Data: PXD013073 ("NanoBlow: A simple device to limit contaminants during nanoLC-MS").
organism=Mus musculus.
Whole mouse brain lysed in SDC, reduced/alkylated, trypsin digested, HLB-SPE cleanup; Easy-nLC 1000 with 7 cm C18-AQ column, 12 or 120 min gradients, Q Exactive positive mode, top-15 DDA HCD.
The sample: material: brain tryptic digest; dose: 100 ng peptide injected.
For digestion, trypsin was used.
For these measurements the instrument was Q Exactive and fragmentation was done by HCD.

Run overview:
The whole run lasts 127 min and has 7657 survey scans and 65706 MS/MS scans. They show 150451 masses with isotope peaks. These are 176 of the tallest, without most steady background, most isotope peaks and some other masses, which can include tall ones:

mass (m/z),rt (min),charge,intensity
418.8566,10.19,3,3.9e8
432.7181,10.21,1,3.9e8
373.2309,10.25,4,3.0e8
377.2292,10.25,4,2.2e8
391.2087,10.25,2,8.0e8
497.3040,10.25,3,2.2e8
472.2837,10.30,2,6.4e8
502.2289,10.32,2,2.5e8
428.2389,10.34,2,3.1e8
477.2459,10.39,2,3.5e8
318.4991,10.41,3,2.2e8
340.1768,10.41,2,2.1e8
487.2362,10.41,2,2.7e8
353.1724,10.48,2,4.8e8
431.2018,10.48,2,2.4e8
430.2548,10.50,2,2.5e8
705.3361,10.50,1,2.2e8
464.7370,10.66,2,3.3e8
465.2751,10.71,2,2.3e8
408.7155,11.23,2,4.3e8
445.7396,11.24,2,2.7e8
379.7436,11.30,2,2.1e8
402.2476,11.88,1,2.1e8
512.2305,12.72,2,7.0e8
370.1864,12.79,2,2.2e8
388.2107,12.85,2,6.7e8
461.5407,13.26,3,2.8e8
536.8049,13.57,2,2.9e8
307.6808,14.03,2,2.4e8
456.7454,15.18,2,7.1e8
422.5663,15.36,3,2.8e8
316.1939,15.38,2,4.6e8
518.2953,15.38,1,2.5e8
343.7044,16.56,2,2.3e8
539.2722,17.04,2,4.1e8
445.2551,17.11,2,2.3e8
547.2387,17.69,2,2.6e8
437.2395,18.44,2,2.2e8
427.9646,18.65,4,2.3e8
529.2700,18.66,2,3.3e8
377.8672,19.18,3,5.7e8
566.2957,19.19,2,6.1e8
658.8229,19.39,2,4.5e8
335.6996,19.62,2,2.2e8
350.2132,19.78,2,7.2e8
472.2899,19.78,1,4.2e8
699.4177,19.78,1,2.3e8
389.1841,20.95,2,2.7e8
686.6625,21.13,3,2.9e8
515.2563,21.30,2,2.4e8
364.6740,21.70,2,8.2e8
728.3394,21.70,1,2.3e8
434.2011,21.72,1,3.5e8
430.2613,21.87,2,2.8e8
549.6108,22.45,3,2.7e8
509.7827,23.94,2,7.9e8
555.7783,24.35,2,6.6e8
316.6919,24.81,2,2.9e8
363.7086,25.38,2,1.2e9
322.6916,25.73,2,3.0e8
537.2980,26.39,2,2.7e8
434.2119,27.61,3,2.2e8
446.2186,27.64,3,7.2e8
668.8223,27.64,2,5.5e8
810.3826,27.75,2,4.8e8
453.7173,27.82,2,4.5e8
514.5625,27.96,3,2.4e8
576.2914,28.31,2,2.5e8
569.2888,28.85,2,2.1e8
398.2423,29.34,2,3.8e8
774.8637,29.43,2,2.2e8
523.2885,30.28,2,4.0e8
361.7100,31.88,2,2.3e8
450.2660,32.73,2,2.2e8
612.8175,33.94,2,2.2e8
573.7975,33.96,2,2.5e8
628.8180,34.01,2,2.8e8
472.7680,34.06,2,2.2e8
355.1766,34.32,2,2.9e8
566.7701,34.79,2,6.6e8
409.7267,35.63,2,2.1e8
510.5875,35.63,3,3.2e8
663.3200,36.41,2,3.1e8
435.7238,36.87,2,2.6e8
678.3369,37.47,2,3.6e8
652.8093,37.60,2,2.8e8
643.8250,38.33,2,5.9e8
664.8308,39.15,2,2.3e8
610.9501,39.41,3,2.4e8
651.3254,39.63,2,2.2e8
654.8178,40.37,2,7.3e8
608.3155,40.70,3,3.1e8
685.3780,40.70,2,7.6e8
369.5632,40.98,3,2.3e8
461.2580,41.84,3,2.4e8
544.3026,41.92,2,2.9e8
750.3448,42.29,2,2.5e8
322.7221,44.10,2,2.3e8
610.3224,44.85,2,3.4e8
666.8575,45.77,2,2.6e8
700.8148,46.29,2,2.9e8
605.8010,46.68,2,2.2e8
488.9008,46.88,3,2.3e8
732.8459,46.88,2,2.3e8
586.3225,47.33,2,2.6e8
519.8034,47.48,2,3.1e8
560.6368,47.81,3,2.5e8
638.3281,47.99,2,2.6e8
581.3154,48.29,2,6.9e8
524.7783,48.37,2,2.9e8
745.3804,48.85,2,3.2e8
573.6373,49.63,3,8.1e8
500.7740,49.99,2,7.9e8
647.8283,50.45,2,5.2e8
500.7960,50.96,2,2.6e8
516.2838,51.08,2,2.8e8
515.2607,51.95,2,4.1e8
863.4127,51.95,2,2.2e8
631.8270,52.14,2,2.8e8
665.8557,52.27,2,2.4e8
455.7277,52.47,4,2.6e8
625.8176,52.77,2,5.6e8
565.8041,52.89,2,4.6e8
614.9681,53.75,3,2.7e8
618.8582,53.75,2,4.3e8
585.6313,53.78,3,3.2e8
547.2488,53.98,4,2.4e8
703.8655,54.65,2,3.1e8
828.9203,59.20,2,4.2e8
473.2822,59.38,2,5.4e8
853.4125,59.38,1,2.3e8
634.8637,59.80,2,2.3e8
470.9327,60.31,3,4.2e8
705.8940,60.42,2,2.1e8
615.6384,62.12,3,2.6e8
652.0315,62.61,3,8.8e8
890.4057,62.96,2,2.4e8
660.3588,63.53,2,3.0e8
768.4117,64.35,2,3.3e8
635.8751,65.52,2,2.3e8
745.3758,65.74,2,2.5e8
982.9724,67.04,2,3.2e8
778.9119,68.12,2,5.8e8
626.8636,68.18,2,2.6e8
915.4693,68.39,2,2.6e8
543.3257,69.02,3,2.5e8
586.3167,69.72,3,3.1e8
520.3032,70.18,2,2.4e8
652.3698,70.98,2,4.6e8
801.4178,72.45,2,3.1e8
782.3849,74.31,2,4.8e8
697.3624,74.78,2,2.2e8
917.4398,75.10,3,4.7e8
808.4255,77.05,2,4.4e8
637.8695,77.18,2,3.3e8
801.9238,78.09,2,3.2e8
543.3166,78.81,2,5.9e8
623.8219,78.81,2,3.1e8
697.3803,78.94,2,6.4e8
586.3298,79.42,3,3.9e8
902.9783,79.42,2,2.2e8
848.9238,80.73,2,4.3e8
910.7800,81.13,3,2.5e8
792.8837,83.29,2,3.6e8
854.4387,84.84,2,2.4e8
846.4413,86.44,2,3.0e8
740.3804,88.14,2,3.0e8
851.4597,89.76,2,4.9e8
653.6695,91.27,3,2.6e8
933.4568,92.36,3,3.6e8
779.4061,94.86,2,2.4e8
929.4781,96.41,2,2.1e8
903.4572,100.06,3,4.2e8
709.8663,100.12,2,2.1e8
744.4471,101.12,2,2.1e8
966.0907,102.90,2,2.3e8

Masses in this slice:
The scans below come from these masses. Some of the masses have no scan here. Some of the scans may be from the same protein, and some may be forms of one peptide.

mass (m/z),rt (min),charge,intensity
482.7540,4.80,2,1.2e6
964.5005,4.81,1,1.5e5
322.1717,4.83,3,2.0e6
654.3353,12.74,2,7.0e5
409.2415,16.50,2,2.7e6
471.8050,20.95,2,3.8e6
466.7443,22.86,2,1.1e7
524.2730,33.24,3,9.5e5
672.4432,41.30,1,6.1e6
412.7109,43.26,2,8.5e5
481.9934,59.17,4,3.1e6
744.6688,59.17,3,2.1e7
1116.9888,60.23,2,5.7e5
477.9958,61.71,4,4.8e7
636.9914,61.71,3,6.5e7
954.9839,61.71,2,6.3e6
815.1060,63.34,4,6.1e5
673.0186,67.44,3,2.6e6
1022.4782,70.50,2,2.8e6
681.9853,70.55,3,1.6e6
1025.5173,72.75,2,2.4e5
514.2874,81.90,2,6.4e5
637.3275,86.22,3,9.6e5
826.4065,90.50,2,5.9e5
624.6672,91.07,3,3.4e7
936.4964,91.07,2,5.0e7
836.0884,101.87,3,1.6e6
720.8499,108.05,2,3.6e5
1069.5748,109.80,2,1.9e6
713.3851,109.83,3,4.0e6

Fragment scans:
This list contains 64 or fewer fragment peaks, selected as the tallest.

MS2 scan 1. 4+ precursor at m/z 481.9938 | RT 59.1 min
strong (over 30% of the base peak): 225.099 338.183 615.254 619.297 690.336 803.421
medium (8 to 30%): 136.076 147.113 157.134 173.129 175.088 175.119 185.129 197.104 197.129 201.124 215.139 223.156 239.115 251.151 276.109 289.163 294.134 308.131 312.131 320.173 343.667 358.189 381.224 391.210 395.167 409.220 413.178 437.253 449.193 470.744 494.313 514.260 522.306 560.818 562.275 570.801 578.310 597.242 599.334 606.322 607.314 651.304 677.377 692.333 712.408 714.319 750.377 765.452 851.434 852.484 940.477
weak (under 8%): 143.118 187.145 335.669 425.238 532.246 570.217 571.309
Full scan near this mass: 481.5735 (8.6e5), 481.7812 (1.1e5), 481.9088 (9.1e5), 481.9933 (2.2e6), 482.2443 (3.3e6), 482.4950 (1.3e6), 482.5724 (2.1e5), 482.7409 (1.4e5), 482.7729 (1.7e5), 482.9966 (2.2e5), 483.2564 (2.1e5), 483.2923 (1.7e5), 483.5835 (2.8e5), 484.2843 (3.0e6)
Matches:
- SSHTW[Oxidation]VALSHIAGLC[Carbamidomethyl]NR (confidence 0.90)
From: Sodium/potassium-transporting ATPase subunit alpha-3 (Atp1a3, Q6PIC6)
Fragment assignments: {"y1": 175.119, "y2": 289.163, "y3": 449.193, "y3^2+": 225.099, "y4": 562.275, "y5": 619.297, "y6": 690.336, "y7": 803.421, "y8": 940.477, "y8^2+": 470.744, "y9^2+": 514.260, "y10^2+": 570.801, "y11^2+": 606.322, "b3": 312.131, "b4": 413.178, "b5": 615.254, "b5^2+": 308.131, "b6": 714.319, "b4-H2O": 395.167, "b5-H2O": 597.242, "internal-AL-CO": 157.134, "internal-LS-CO": 173.129, "internal-AL": 185.129, "internal-LS": 201.124, "internal-HI-CO": 223.156, "internal-HT": 239.115, "internal-HI": 251.151, "internal-LSH-H2O": 320.173, "internal-LSH": 338.183, "internal-ALSH": 409.220}

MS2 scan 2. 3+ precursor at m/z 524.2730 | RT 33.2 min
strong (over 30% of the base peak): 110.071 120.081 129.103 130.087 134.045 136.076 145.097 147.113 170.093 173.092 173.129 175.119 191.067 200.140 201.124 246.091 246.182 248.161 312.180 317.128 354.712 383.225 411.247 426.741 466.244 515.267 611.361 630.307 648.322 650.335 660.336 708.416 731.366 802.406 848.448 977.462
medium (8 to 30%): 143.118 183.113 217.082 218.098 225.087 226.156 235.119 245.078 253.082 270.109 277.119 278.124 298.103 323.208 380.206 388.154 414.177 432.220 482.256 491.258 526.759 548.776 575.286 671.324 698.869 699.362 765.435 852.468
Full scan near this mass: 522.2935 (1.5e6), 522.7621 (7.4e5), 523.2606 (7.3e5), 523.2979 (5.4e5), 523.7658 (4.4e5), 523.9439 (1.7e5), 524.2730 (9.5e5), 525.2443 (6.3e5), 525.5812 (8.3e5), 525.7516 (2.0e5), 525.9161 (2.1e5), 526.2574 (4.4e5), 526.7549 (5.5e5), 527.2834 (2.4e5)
Matches:
- TAPPPKPLASDMDTK picked at isotope +2 (confidence 0.80)
From: RIMS-binding protein 2 (Rimbp2, Q80U40), if the peptide is right
Fragment assignments: {"y1": 147.113, "y2": 248.161, "y9": 977.462, "y12^2+": 650.335, "y13^2+": 698.869, "y13^3+": 466.244, "b2": 173.092, "y1-H2O": 129.103, "y1-NH3": 130.087, "a2": 145.097}

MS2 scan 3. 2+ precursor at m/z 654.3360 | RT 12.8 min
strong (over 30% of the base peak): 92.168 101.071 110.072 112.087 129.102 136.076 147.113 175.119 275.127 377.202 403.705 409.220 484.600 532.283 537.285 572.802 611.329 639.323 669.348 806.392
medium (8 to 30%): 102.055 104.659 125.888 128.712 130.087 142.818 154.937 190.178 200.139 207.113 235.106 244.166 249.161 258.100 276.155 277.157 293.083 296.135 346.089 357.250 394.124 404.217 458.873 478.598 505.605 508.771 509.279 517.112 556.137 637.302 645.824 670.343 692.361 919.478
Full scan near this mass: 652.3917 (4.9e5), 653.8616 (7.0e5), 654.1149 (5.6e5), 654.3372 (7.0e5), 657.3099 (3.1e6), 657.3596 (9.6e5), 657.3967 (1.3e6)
Matches:
- YAGPLHHQTQR (confidence 0.99)
From: ELAV-like protein 3 (Elavl3, Q60900)
Fragment assignments: {"y1": 175.119, "y4": 532.283, "y5": 669.348, "y6": 806.392, "y6^2+": 403.705, "y7": 919.478, "y8^2+": 508.771, "y9^2+": 537.285, "y10^2+": 572.802, "b2": 235.106, "b6": 639.323, "a2": 207.113, "a6": 611.329, "precursor-NH3^2+": 645.824, "internal-HH": 275.127, "imm(Q)": 101.071, "imm(H)": 110.072, "imm(R-NH3)": 112.087, "imm(Y)": 136.076}

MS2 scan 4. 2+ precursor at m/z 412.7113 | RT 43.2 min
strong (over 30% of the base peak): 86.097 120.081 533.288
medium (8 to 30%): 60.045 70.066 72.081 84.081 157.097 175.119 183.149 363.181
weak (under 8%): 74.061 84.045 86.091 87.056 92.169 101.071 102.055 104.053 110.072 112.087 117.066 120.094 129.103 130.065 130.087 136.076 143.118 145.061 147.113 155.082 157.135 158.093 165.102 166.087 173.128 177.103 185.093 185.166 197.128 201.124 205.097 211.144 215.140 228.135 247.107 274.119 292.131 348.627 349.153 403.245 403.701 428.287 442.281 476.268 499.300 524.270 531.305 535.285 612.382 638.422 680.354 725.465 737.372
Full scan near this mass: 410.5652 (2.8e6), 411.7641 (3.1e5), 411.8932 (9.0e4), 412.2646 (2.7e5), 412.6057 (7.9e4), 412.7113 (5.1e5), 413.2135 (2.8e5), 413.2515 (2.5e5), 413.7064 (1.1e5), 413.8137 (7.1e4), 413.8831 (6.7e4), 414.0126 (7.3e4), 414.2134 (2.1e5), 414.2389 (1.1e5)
Matches:
- SGFGIGMR (confidence 0.99)
From: Glutamate receptor ionotropic, NMDA 1 (Grin1, P35438)
Fragment assignments: {"y1": 175.119, "y3": 363.181, "y4": 476.268, "y5": 533.288, "y6": 680.354, "y7": 737.372, "b2": 145.061, "b3": 292.131, "b4": 349.153, "y1-NH3": 158.093, "b3-H2O": 274.119, "a1": 60.045, "a2": 117.066, "precursor-H2O^2+": 403.701, "internal-GF-CO": 177.103, "internal-GF": 205.097, "internal-GIG": 228.135, "imm(L/I)": 86.097, "imm(M)": 104.053, "imm(R-NH3)": 112.087, "imm(F)": 120.081}

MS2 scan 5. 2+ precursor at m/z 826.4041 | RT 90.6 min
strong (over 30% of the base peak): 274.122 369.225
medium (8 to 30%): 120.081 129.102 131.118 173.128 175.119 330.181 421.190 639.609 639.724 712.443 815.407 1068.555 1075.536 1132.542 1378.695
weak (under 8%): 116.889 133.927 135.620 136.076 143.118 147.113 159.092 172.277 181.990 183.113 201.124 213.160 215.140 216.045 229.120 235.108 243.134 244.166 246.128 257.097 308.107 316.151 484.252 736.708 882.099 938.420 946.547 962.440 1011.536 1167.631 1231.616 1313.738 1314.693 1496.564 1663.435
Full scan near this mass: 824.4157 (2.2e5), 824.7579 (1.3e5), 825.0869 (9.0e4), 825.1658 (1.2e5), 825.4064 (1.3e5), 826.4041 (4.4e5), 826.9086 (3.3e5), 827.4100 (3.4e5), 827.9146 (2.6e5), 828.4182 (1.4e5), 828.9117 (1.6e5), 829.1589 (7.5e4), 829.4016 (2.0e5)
Matches:
- LC[Carbamidomethyl]FVGLM[Oxidation]SMIDPPR (confidence 0.98)
From: Sodium/potassium-transporting ATPase subunit alpha-3 (Atp1a3, Q6PIC6) (or a close relative)
Fragment assignments: {"y1": 175.119, "y3": 369.225, "y4": 484.252, "y7": 815.407, "y8": 962.440, "y9": 1075.536, "y10": 1132.542, "y11": 1231.616, "y12": 1378.695, "b2": 274.122, "b3": 421.190, "y10-CH4SO": 1068.555, "y12-CH4SO": 1314.693, "a2": 246.128, "internal-ID-CO": 201.124, "internal-ID": 229.120, "internal-C[Carbamidomethyl]F": 308.107, "imm(F)": 120.081}

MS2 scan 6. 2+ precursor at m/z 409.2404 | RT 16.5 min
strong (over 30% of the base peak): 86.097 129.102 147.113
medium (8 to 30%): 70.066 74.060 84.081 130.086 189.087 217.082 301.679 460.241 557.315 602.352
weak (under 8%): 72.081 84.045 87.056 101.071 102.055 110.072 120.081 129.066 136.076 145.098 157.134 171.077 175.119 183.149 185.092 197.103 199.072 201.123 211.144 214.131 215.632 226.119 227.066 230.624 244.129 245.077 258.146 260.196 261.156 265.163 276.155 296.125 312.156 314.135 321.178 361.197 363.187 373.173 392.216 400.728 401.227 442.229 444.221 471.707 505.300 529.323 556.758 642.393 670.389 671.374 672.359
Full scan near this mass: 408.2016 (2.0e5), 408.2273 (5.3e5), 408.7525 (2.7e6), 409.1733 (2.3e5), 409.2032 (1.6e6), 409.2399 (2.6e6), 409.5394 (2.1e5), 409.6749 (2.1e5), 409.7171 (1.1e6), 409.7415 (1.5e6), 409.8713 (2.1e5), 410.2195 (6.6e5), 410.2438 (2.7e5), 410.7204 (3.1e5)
Matches:
- GRFPVNK (confidence 0.85)
From: Receptor-type tyrosine-protein phosphatase zeta (Ptprz1, B9EKR1)
Fragment assignments: {"y1": 147.113, "y2": 261.156, "b2": 214.131, "b3": 361.197, "b5": 557.315, "b6": 671.374, "y1-H2O": 129.102, "y1-NH3": 130.086, "y2-NH3": 244.129, "b2-NH3": 197.103, "a5": 529.323, "precursor-NH3^2+": 400.728, "internal-RFP": 401.227, "imm(P)": 70.066, "imm(V)": 72.081, "imm(K-NH3)": 84.081, "imm(N)": 87.056, "imm(F)": 120.081}
Probable co-eluting peptide: TDPLASSK, 2+, precursor 409.72. Ions: b2 217.082, b3 314.135, y3 321.178, y4 392.216, y5 505.300, y6 602.352

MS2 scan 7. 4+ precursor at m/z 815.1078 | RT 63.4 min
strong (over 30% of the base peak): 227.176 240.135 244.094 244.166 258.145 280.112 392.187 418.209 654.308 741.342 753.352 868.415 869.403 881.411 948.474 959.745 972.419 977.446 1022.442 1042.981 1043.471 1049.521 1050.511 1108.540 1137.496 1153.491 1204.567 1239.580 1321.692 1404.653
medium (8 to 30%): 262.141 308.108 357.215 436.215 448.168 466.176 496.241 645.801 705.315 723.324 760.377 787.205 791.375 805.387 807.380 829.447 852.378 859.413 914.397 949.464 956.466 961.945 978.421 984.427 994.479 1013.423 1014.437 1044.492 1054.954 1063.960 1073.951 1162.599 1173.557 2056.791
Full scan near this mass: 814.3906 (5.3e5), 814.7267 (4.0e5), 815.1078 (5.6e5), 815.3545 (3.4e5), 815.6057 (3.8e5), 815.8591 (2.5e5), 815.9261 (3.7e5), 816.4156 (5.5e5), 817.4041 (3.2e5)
Matches:
- MTVAHM[Oxidation]WFDNQIHEADTTEDQSGTSFDK (confidence 0.30)
- M[Oxidation]TVAHMWFDNQIHEADTTEDQSGTSFDK (confidence 0.05)
The fragments leave the site open.
From: Sodium/potassium-transporting ATPase subunit alpha-3 (Atp1a3, Q6PIC6), if the peptide is right
Fragment assignments under the best match: {"y2": 262.141, "y4": 496.241, "y6": 654.308, "y7": 741.342, "y8": 869.403, "y9": 984.427, "b15^2+": 914.397, "b17^2+": 1022.442, "b19^2+": 1137.496, "y3-NH3": 392.187, "y7-H2O": 723.324, "y8-NH3": 852.378, "b17-H2O^2+": 1013.423, "b18-H2O^2+": 1063.960}

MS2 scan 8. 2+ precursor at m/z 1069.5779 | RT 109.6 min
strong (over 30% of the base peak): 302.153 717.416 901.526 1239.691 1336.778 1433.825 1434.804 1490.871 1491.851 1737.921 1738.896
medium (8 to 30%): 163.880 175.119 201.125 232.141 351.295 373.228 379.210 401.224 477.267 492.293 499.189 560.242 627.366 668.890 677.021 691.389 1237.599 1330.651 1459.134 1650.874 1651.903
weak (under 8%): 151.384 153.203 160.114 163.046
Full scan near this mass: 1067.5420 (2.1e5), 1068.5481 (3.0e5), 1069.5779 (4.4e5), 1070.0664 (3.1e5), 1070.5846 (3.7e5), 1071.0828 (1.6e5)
Matches:
- MGLVSC[Carbamidomethyl]GPPPQLPLAQIFGR (confidence 0.99)
From: Brevican core protein (Bcan, Q61361)
Fragment assignments: {"y1": 175.119, "y2": 232.141, "y3": 379.210, "y4": 492.293, "y6": 691.389, "y8": 901.526, "y12": 1336.778, "y12^2+": 668.890, "y13": 1433.825, "y13^2+": 717.416, "y15": 1650.874, "y16": 1737.921, "b3": 302.153, "b4": 401.224, "b12": 1237.599, "a4": 373.228}

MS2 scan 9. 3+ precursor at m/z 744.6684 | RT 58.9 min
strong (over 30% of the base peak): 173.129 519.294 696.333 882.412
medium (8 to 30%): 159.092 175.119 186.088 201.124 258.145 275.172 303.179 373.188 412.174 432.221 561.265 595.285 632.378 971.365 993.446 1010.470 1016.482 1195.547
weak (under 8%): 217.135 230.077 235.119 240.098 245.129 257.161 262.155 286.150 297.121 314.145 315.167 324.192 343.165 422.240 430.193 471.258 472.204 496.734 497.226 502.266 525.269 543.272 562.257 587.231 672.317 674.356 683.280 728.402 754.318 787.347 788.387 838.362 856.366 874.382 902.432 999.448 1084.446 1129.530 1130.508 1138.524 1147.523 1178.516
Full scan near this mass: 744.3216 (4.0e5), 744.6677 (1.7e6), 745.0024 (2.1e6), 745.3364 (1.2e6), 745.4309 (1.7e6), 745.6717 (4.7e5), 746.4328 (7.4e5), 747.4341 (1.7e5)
Matches:
- TVNDLEDSYGQQWTYEQR (confidence 0.99)
From: Sodium/potassium-transporting ATPase subunit alpha-3 (Atp1a3, Q6PIC6)
Fragment assignments: {"y1": 175.119, "y2": 303.179, "y3": 432.221, "y4": 595.285, "y5": 696.333, "y6": 882.412, "y7": 1010.470, "y8": 1138.524, "y9": 1195.547, "b2": 201.124, "b3": 315.167, "b4": 430.193, "b6": 672.317, "b7": 787.347, "b8": 874.382, "y2-NH3": 286.150, "y7-NH3": 993.446, "y7-H2O^2+": 496.734, "y7-NH3^2+": 497.226, "y9-NH3": 1178.516, "b5-H2O": 525.269, "b8-H2O": 856.366, "a2": 173.129, "internal-GQ": 186.088, "internal-ND": 230.077, "internal-GQQ": 314.145, "internal-NDLE": 472.204, "imm(W)": 159.092}

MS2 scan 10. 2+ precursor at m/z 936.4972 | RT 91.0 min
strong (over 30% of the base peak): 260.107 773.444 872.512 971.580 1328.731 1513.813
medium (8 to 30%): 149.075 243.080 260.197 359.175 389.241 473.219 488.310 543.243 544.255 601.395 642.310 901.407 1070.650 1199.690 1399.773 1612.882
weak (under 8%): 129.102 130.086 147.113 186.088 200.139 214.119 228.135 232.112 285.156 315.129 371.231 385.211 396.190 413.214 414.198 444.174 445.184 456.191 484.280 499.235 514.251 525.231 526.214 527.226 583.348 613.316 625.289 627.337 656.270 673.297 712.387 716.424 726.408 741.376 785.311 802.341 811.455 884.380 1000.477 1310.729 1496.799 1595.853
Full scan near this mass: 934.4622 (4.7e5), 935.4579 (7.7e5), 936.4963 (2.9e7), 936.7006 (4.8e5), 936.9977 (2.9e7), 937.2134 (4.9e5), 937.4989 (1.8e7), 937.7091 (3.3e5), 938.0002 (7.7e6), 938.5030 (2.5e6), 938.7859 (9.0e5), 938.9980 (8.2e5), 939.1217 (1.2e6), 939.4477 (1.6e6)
Matches:
- MQVNAEEVVVGDLVEIK (confidence 0.99)
From: Sodium/potassium-transporting ATPase subunit alpha-3 (Atp1a3, Q6PIC6)
Fragment assignments: {"y1": 147.113, "y2": 260.197, "y3": 389.241, "y4": 488.310, "y5": 601.395, "y6": 716.424, "y7": 773.444, "y8": 872.512, "y9": 971.580, "y10": 1070.650, "y11": 1199.690, "y12": 1328.731, "y13": 1399.773, "y14": 1513.813, "y15": 1612.882, "b2": 260.107, "b3": 359.175, "b4": 473.219, "b5": 544.255, "b6": 673.297, "b7": 802.341, "b8": 901.407, "b9": 1000.477, "y1-H2O": 129.102, "y1-NH3": 130.086, "y3-H2O": 371.231, "y12-H2O": 1310.729, "y14-NH3": 1496.799, "y15-NH3": 1595.853, "b2-NH3": 243.080, "b4-NH3": 456.191, "b5-NH3": 527.226, "b6-NH3": 656.270, "b7-NH3": 785.311, "b8-NH3": 884.380, "a2": 232.112, "internal-NA": 186.088, "internal-QV-CO": 200.139, "internal-VN": 214.119, "internal-QV": 228.135, "internal-VNA": 285.156, "internal-NAE": 315.129, "internal-VGDL": 385.211, "internal-QVNA": 413.214, "internal-VNAE": 414.198, "internal-NAEE": 444.174}

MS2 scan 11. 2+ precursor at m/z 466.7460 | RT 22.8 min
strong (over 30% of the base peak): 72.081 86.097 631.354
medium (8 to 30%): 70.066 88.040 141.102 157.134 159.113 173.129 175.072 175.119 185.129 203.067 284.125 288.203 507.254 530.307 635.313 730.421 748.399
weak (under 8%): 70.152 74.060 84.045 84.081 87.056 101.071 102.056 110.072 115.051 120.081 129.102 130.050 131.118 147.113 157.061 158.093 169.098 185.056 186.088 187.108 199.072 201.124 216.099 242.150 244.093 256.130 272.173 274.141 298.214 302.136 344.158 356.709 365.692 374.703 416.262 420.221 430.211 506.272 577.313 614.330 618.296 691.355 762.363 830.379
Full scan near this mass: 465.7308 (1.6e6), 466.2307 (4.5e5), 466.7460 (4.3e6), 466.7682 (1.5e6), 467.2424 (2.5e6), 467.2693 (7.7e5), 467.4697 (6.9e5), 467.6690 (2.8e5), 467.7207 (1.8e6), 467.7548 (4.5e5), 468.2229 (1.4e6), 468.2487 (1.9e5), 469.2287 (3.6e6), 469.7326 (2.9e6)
Matches:
- DSVTNQIR (confidence 0.99)
From: Receptor-type tyrosine-protein phosphatase zeta (Ptprz1, B9EKR1)
Fragment assignments: {"y1": 175.119, "y2": 288.203, "y3": 416.262, "y4": 530.307, "y5": 631.354, "y6": 730.421, "b2": 203.067, "b3": 302.136, "y1-NH3": 158.093, "y5-NH3": 614.330, "y6-H2O^2+": 356.709, "b2-H2O": 185.056, "b3-H2O": 284.125, "a1": 88.040, "a2": 175.072, "a3": 274.141, "internal-SV-CO": 159.113, "internal-SV-H2O": 169.098, "internal-VT-CO": 173.129, "internal-SV": 187.108, "internal-VT": 201.124, "internal-TN": 216.099, "internal-QI": 242.150, "internal-TNQ": 344.158, "imm(V)": 72.081, "imm(T)": 74.060, "imm(Q-NH3)": 84.045, "imm(L/I)": 86.097, "imm(N)": 87.056, "imm(Q)": 101.071}

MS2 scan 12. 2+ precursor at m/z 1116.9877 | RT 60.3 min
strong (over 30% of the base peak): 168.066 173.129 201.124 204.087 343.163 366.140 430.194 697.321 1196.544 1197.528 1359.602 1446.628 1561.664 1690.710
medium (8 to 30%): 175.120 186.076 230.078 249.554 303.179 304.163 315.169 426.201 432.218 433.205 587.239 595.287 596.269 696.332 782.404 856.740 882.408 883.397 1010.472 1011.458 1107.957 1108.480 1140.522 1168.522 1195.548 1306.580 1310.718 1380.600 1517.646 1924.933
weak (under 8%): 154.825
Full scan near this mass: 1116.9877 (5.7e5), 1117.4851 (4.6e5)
Against scan 9, the neutral mass is about 0.98 Da heavier. Recurring here: scan 9's b2, b3, b4 and y1. Moved by the same mass: scan 9's y2 to 304.163, y3 to 433.205, y4 to 596.269, y5 to 697.321, y6 to 883.397.
Matches:
- TVNDLEDSYGQQWTYEQ[Deamidated]R (confidence 0.50)
- TVNDLEDSYGQQ[Deamidated]WTYEQR (confidence 0.20)
- TVNDLEDSYGQ[Deamidated]QWTYEQR (confidence 0.20)
The fragments leave the site open.
From: Sodium/potassium-transporting ATPase subunit alpha-3 (Atp1a3, Q6PIC6)
Fragment assignments under the best match: {"y1": 175.120, "y2": 304.163, "y3": 433.205, "y4": 596.269, "y5": 697.321, "y6": 883.397, "y7": 1011.458, "y9": 1196.544, "y10": 1359.602, "y11": 1446.628, "y12": 1561.664, "y13": 1690.710, "b2": 201.124, "b3": 315.169, "b4": 430.194, "a2": 173.129, "precursor-NH3^2+": 1108.480, "internal-ND": 230.078, "internal-NDL": 343.163}

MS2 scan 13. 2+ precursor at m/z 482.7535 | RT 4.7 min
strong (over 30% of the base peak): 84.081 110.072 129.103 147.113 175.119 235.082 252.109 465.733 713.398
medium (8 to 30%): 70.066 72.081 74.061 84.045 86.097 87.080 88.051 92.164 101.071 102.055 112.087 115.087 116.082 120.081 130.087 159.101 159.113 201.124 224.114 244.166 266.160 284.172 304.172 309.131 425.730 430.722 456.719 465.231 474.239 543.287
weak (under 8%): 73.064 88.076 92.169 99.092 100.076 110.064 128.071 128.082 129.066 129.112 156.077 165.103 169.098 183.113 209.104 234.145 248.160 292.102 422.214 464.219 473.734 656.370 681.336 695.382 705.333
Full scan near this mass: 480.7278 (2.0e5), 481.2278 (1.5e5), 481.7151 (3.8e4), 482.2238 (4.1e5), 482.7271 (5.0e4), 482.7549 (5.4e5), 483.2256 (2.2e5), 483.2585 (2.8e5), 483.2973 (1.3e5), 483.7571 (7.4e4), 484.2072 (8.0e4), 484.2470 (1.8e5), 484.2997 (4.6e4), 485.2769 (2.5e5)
Matches:
- NHGISTAHK (confidence 0.99)
From: Low molecular weight phosphotyrosine protein phosphatase (Acp1, Q561M1)
Fragment assignments: {"y1": 147.113, "y2": 284.172, "y5": 543.287, "y6": 656.370, "y7": 713.398, "y8^2+": 425.730, "b2": 252.109, "b3": 309.131, "b4": 422.214, "b7": 681.336, "y1-H2O": 129.103, "y1-NH3": 130.087, "y2-H2O": 266.160, "y7-H2O": 695.382, "b2-NH3": 235.082, "b3-NH3": 292.102, "a2": 224.114, "precursor-NH3^2+": 474.239, "imm(T)": 74.061, "imm(K-NH3)": 84.081, "imm(L/I)": 86.097, "imm(H)": 110.072}

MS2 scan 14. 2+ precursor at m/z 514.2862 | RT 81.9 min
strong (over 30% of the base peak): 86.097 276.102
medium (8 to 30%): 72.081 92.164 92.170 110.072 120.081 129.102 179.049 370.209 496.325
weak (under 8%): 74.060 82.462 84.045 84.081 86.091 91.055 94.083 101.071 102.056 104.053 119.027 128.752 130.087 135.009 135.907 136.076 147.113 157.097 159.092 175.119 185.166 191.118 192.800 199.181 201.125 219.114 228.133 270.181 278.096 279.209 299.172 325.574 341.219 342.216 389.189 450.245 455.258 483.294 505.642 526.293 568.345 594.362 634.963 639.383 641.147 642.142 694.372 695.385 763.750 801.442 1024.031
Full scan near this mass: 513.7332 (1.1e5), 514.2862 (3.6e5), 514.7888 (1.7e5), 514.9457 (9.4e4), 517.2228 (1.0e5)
Matches:
- GVLGGALAIPC[Carbamidomethyl] (confidence 0.99)
From: Brevican core protein (Bcan, Q61361)
Fragment assignments: {"y1": 179.049, "y2": 276.102, "y3": 389.189, "b2": 157.097, "b3": 270.181, "b6": 455.258, "b7": 568.345, "b8": 639.383, "a2": 129.102, "internal-LGG": 228.133, "internal-LGGA": 299.172, "imm(V)": 72.081, "imm(L/I)": 86.097}

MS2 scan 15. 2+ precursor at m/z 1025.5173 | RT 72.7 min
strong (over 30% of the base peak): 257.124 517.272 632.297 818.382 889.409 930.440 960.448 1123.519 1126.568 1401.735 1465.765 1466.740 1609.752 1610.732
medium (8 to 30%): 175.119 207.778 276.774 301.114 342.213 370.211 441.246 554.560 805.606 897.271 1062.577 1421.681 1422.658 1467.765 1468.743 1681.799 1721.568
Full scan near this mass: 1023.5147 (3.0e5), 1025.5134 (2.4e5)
Matches:
- GAQIASTGQLYAAWN[Deamidated]GGLDR (confidence 0.99)
From: Brevican core protein (Bcan, Q61361)
Fragment assignments: {"y1": 175.119, "y5": 517.272, "y6": 632.297, "y7": 818.382, "y8": 889.409, "y9": 960.448, "y10": 1123.519, "y13": 1421.681, "y15": 1609.752, "b3": 257.124, "b4": 370.211, "b5": 441.246, "a4": 342.213}

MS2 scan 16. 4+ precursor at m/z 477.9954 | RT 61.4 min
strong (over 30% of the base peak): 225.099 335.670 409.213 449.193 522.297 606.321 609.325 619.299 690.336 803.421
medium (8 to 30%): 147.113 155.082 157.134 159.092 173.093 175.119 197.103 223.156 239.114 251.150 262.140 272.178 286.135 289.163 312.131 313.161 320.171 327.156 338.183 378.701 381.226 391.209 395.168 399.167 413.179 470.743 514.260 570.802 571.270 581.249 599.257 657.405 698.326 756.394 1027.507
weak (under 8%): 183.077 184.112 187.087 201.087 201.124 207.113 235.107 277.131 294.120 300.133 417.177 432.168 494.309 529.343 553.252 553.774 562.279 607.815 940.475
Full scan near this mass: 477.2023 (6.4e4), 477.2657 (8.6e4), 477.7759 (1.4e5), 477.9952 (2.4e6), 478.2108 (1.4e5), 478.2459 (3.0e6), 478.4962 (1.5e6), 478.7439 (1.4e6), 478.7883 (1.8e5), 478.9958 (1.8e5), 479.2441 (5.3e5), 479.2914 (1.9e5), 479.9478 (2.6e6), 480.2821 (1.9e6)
Compared with scan 1, the neutral mass is about 15.99 Da lighter. Recurring here: scan 1's y5, y6, y7, y8, y8^2+, y9^2+, y10^2+ and y11^2+. Shifted by that mass, divided by the ion's charge: that scan's b5 to 599.257, b5^2+ to 300.133, b6 to 698.326.
Matches:
- SSHTWVALSHIAGLC[Carbamidomethyl]NR (confidence 0.99)
From: Sodium/potassium-transporting ATPase subunit alpha-3 (Atp1a3, Q6PIC6)
Fragment assignments: {"y1": 175.119, "y2": 289.163, "y3": 449.193, "y3^2+": 225.099, "y4": 562.279, "y5": 619.299, "y6": 690.336, "y7": 803.421, "y8": 940.475, "y8^2+": 470.743, "y9": 1027.507, "y9^2+": 514.260, "y10^2+": 570.802, "y11^2+": 606.321, "b3": 312.131, "b4": 413.179, "b5": 599.257, "b5^2+": 300.133, "b6": 698.326, "b10^2+": 553.774, "y3-NH3": 432.168, "b3-H2O": 294.120, "b4-H2O": 395.168, "b5-H2O": 581.249, "internal-LS": 201.124, "internal-HI-CO": 223.156, "internal-HT": 239.114, "internal-HI": 251.150, "internal-LSH-H2O": 320.171, "internal-LSH": 338.183, "imm(W)": 159.092}

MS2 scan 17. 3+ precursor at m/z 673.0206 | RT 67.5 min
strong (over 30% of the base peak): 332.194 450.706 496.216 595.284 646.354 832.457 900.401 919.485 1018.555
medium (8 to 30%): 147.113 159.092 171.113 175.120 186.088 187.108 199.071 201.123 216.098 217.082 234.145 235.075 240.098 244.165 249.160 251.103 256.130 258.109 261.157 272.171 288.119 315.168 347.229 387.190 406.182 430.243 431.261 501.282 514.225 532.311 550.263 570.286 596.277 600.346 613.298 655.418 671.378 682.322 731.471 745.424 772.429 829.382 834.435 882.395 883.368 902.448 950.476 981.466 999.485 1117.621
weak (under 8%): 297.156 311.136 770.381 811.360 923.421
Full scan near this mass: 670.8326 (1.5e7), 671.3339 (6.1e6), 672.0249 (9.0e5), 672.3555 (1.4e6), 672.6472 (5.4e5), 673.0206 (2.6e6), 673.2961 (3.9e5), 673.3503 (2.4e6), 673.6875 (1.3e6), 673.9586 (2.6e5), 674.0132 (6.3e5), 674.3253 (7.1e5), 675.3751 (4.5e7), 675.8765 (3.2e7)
Matches:
- EQANAVSEAVVSSVNTVANK (confidence 0.99)
From: Gamma-synuclein (Sncg, Q9Z0F7)
Fragment assignments: {"y1": 147.113, "y2": 261.157, "y3": 332.194, "y4": 431.261, "y5": 532.311, "y6": 646.354, "y7": 745.424, "y8": 832.457, "y9": 919.485, "y10": 1018.555, "y11": 1117.621, "b2": 258.109, "b5": 514.225, "b6": 613.298, "b8": 829.382, "b9": 900.401, "b10": 999.485, "y3-NH3": 315.168, "y9-NH3": 902.448, "b2-H2O": 240.098, "b3-H2O": 311.136, "b5-H2O": 496.216, "b6-H2O": 595.284, "b6-NH3": 596.277, "b7-H2O": 682.322, "b8-H2O": 811.360, "b9-H2O": 882.395, "b9-NH3": 883.368, "b10-H2O": 981.466, "internal-AV": 171.113, "internal-AN": 186.088, "internal-VS": 187.108, "internal-SE-H2O": 199.071, "internal-TV": 201.123, "internal-NT": 216.098, "internal-SE": 217.082, "internal-SEA": 288.119, "internal-AVSE": 387.190}

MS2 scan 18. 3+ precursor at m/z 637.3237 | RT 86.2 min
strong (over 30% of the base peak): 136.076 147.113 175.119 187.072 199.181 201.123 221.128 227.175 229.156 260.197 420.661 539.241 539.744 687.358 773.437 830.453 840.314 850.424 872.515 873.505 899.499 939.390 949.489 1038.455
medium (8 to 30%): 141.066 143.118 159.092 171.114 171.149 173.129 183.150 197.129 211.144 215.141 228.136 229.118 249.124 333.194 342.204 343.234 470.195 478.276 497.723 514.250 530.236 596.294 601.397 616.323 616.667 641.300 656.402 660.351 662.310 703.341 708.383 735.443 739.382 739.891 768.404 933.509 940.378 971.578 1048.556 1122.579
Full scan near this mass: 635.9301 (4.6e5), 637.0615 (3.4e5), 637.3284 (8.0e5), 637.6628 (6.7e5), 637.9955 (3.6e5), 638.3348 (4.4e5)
Against scan 10, the neutral mass is about 37.97 Da heavier. Shared peaks include scan 10's y1, y2, y5, y7, y8 and y9. Shifted by that mass: scan 10's b7 to 840.314, b8 to 939.390, b9 to 1038.455.
Matches:
- M[Oxidation]QVNAEEVVVGDLVEIK, carrying a sodium ion in place of a proton (+21.982 Da) at an undetermined site (confidence 0.90)
From: Sodium/potassium-transporting ATPase subunit alpha-3 (Atp1a3, Q6PIC6)
Fragment assignments: {"y1": 147.113, "y2": 260.197, "y5": 601.397, "y7": 773.437, "y8": 872.515, "y9": 971.578, "y14^2+": 768.404, "b7": 840.314, "b8": 939.390, "b9": 1038.455, "internal-LVE": 342.204}

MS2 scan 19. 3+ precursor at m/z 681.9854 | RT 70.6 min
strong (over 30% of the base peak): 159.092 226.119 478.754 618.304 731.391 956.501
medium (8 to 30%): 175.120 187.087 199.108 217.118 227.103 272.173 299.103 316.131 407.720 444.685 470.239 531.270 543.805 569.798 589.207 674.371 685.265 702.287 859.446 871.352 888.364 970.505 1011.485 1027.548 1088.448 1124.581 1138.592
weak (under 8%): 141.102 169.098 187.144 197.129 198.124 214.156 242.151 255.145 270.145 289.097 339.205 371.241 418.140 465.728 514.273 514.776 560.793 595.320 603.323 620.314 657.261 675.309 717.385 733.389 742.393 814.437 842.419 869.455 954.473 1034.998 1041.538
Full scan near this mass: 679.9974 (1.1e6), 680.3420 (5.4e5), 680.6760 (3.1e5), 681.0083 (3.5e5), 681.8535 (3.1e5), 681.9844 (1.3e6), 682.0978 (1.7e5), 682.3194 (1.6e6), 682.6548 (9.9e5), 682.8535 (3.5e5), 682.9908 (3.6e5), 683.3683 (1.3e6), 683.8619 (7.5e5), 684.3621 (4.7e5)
Matches:
- C[Carbamidomethyl]QENGLWEAPQISC[Carbamidomethyl]VPR (confidence 0.99)
From: Brevican core protein (Bcan, Q61361)
Fragment assignments: {"y1": 175.120, "y2": 272.173, "y3": 371.241, "y4": 531.270, "y5": 618.304, "y6": 731.391, "y7": 859.446, "y8": 956.501, "y8^2+": 478.754, "y9": 1027.548, "y9^2+": 514.273, "b2": 289.097, "b3": 418.140, "b5": 589.207, "b6": 702.287, "b7": 888.364, "b9": 1088.448, "y2-NH3": 255.145, "y7-NH3": 842.419, "y8-NH3^2+": 470.239, "b6-NH3": 685.265, "b7-NH3": 871.352, "internal-AP-CO": 141.102, "internal-AP": 169.098, "internal-VP": 197.129, "internal-PQ-CO": 198.124, "internal-QI-CO": 214.156, "internal-PQ": 226.119, "internal-QI": 242.151, "internal-WE": 316.131, "internal-PQI": 339.205, "imm(W)": 159.092, "y9^2+ isotope": 514.776}

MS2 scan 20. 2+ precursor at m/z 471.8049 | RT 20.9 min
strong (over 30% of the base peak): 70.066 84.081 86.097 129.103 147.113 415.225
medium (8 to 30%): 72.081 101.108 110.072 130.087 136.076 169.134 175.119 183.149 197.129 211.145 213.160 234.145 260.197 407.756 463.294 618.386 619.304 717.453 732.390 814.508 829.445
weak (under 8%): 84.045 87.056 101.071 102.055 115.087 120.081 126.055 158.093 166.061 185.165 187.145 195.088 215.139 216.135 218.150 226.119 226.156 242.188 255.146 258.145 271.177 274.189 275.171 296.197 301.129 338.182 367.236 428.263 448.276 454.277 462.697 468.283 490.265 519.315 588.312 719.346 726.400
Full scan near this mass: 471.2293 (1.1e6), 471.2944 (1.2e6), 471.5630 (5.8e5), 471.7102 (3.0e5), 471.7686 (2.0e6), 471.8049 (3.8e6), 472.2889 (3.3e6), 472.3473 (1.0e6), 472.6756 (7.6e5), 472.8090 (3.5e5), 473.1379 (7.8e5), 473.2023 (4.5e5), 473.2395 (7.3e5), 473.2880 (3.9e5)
Matches:
- KPVVATISK (confidence 0.99)
From: Cystine/glutamate transporter (Slc7a11, Q9WTR6)
Fragment assignments: {"y1": 147.113, "y2": 234.145, "y4": 448.276, "y5": 519.315, "y6": 618.386, "y7": 717.453, "y8": 814.508, "y8^2+": 407.756, "b2": 226.156, "y1-H2O": 129.103, "y1-NH3": 130.087, "y2-H2O": 216.135, "a1": 101.108, "precursor-NH3^2+": 463.294, "internal-PVV": 296.197, "internal-PVVA": 367.236, "internal-PVVAT": 468.283, "imm(P)": 70.066, "imm(V)": 72.081, "imm(K-NH3)": 84.081, "imm(L/I)": 86.097}

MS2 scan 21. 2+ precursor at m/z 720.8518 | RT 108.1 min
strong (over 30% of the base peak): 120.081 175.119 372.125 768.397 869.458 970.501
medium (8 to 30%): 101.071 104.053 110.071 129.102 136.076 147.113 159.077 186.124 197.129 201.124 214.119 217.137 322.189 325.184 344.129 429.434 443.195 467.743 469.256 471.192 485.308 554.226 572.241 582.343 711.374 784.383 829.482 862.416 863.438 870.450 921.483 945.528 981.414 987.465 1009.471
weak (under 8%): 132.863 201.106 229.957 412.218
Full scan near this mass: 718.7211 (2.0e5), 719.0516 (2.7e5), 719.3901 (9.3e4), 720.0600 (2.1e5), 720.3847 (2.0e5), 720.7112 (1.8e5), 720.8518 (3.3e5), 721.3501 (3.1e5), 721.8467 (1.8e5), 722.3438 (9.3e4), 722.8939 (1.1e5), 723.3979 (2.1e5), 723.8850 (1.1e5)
Matches:
- C[Pyro-carbamidomethyl]DLVTTGELFFR (confidence 0.70)
From: Glutamate receptor ionotropic, NMDA 1 (Grin1, P35438), if the peptide is right
Fragment assignments: {"y1": 175.119, "y2": 322.189, "y3": 469.256, "y4": 582.343, "y5": 711.374, "y6": 768.397, "y7": 869.458, "y8": 970.501, "b3": 372.125, "b4": 471.192, "b5": 572.241, "b5-H2O": 554.226, "a3": 344.129, "a4": 443.195, "internal-TG": 159.077, "internal-VT": 201.124, "imm(F)": 120.081}

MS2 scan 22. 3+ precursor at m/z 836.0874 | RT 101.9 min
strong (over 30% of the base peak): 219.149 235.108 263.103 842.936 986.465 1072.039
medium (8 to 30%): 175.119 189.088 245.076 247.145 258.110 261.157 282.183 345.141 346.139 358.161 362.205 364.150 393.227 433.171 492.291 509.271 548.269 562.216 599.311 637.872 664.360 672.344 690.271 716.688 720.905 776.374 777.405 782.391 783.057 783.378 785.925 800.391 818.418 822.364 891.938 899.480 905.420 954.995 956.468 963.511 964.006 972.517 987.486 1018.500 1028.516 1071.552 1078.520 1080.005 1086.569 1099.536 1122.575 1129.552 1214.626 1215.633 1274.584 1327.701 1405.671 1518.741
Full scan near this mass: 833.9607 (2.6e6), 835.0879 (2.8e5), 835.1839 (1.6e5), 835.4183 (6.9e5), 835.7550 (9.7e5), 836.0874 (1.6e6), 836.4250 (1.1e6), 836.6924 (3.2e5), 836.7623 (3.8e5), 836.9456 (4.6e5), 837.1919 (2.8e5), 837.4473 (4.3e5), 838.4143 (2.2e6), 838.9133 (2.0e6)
Matches:
- DFTSEQIDEILQNHTEIVFAR picked at isotope +1 (confidence 0.80)
- DFTSEQ[Deamidated]IDEILQNHTEIVFAR (confidence 0.10)
Deamidation and a 13C precursor both add about 1 Da.
From: Sodium/potassium-transporting ATPase subunit alpha-3 (Atp1a3, Q6PIC6)
Fragment assignments under the best match: {"y1": 175.119, "y3": 393.227, "y4": 492.291, "y8": 972.517, "y9": 1086.569, "y10": 1214.626, "y11": 1327.701, "y11^2+": 664.360, "y12^2+": 720.905, "y14^2+": 842.936, "y15^2+": 899.480, "y16^2+": 963.511, "y18^2+": 1071.552, "b2": 263.103, "b3": 364.150, "y10-NH3^2+": 599.311, "y16-NH3^2+": 954.995, "b3-H2O": 346.139, "b4-H2O": 433.171, "b5-H2O": 562.216, "b6-H2O": 690.271, "b11-NH3": 1274.584, "a2": 235.108, "internal-TS": 189.088, "internal-VF-CO": 219.149, "internal-DE": 245.076, "internal-VF": 247.145, "internal-EQ": 258.110, "internal-SEQ": 345.141, "internal-IDE": 358.161, "y16^2+ isotope": 964.006, "y10 isotope": 1215.633}

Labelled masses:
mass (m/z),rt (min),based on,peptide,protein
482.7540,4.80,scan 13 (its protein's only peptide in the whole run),NHGISTAHK,Acp1 (rests on one peptide)
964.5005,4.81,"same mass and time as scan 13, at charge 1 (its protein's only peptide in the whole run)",NHGISTAHK,Acp1 (rests on one peptide)
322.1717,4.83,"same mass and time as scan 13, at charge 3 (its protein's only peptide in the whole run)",NHGISTAHK,Acp1 (rests on one peptide)
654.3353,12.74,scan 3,YAGPLHHQTQR,Elavl3
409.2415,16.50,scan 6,GRFPVNK,Ptprz1
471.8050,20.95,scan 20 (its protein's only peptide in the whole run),KPVVATISK,Slc7a11 (rests on one peptide)
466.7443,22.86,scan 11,DSVTNQIR,Ptprz1
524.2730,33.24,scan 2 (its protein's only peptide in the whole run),TAPPPKPLASDMDTK picked at isotope +2 (uncertain),"Rimbp2, if the peptide is right (rests on one peptide)"
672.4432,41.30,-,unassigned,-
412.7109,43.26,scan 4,SGFGIGMR,Grin1
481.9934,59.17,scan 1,SSHTW[Oxidation]VALSHIAGLC[Carbamidomethyl]NR,Atp1a3
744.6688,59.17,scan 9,TVNDLEDSYGQQWTYEQR,Atp1a3
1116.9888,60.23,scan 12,TVNDLEDSYGQQWTYEQ[Deamidated]R (site uncertain),Atp1a3
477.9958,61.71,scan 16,SSHTWVALSHIAGLC[Carbamidomethyl]NR,Atp1a3
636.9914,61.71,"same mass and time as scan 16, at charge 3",SSHTWVALSHIAGLC[Carbamidomethyl]NR,Atp1a3
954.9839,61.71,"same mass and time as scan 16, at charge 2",SSHTWVALSHIAGLC[Carbamidomethyl]NR,Atp1a3
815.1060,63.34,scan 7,MTVAHM[Oxidation]WFDNQIHEADTTEDQSGTSFDK (only a guess),"Atp1a3, if the peptide is right"
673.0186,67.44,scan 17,EQANAVSEAVVSSVNTVANK,Sncg
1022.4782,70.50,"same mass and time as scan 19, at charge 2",C[Carbamidomethyl]QENGLWEAPQISC[Carbamidomethyl]VPR,Bcan
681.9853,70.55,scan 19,C[Carbamidomethyl]QENGLWEAPQISC[Carbamidomethyl]VPR,Bcan
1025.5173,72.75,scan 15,GAQIASTGQLYAAWN[Deamidated]GGLDR,Bcan
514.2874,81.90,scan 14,GVLGGALAIPC[Carbamidomethyl],Bcan
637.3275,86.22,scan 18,"M[Oxidation]QVNAEEVVVGDLVEIK, carrying a sodium ion in place of a proton (+21.982 Da) at an undetermined site",Atp1a3
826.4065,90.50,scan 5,LC[Carbamidomethyl]FVGLM[Oxidation]SMIDPPR,Atp1a3 (or a close relative)
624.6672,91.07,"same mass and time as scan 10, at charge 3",MQVNAEEVVVGDLVEIK,Atp1a3
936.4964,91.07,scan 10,MQVNAEEVVVGDLVEIK,Atp1a3
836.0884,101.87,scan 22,DFTSEQIDEILQNHTEIVFAR picked at isotope +1 (uncertain),Atp1a3
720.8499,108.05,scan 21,C[Pyro-carbamidomethyl]DLVTTGELFFR (uncertain),"Grin1, if the peptide is right"
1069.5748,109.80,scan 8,MGLVSC[Carbamidomethyl]GPPPQLPLAQIFGR,Bcan
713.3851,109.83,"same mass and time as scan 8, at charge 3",MGLVSC[Carbamidomethyl]GPPPQLPLAQIFGR,Bcan

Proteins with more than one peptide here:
- Scans 1, 5, 9, 10, 12, 16, 18 and 22: 5 peptides of Sodium/potassium-transporting ATPase subunit alpha-3 (Atp1a3, Q6PIC6). These scans cover residues 168-184, 404-420, 573-586, 662-682 and 884-901 of its 1013 residues. 1 of the peptides could also come from a close relative. Scan 7 may belong here too.
- Scans 6 and 11: 2 peptides of Receptor-type tyrosine-protein phosphatase zeta (Ptprz1, B9EKR1). These scans cover residues 448-455 and 1441-1447 of its 2312 residues.
- Scans 8, 14, 15 and 19: 4 peptides of Brevican core protein (Bcan, Q61361). These scans cover residues 46-56, 280-299, 786-805 and 834-850 of its 883 residues.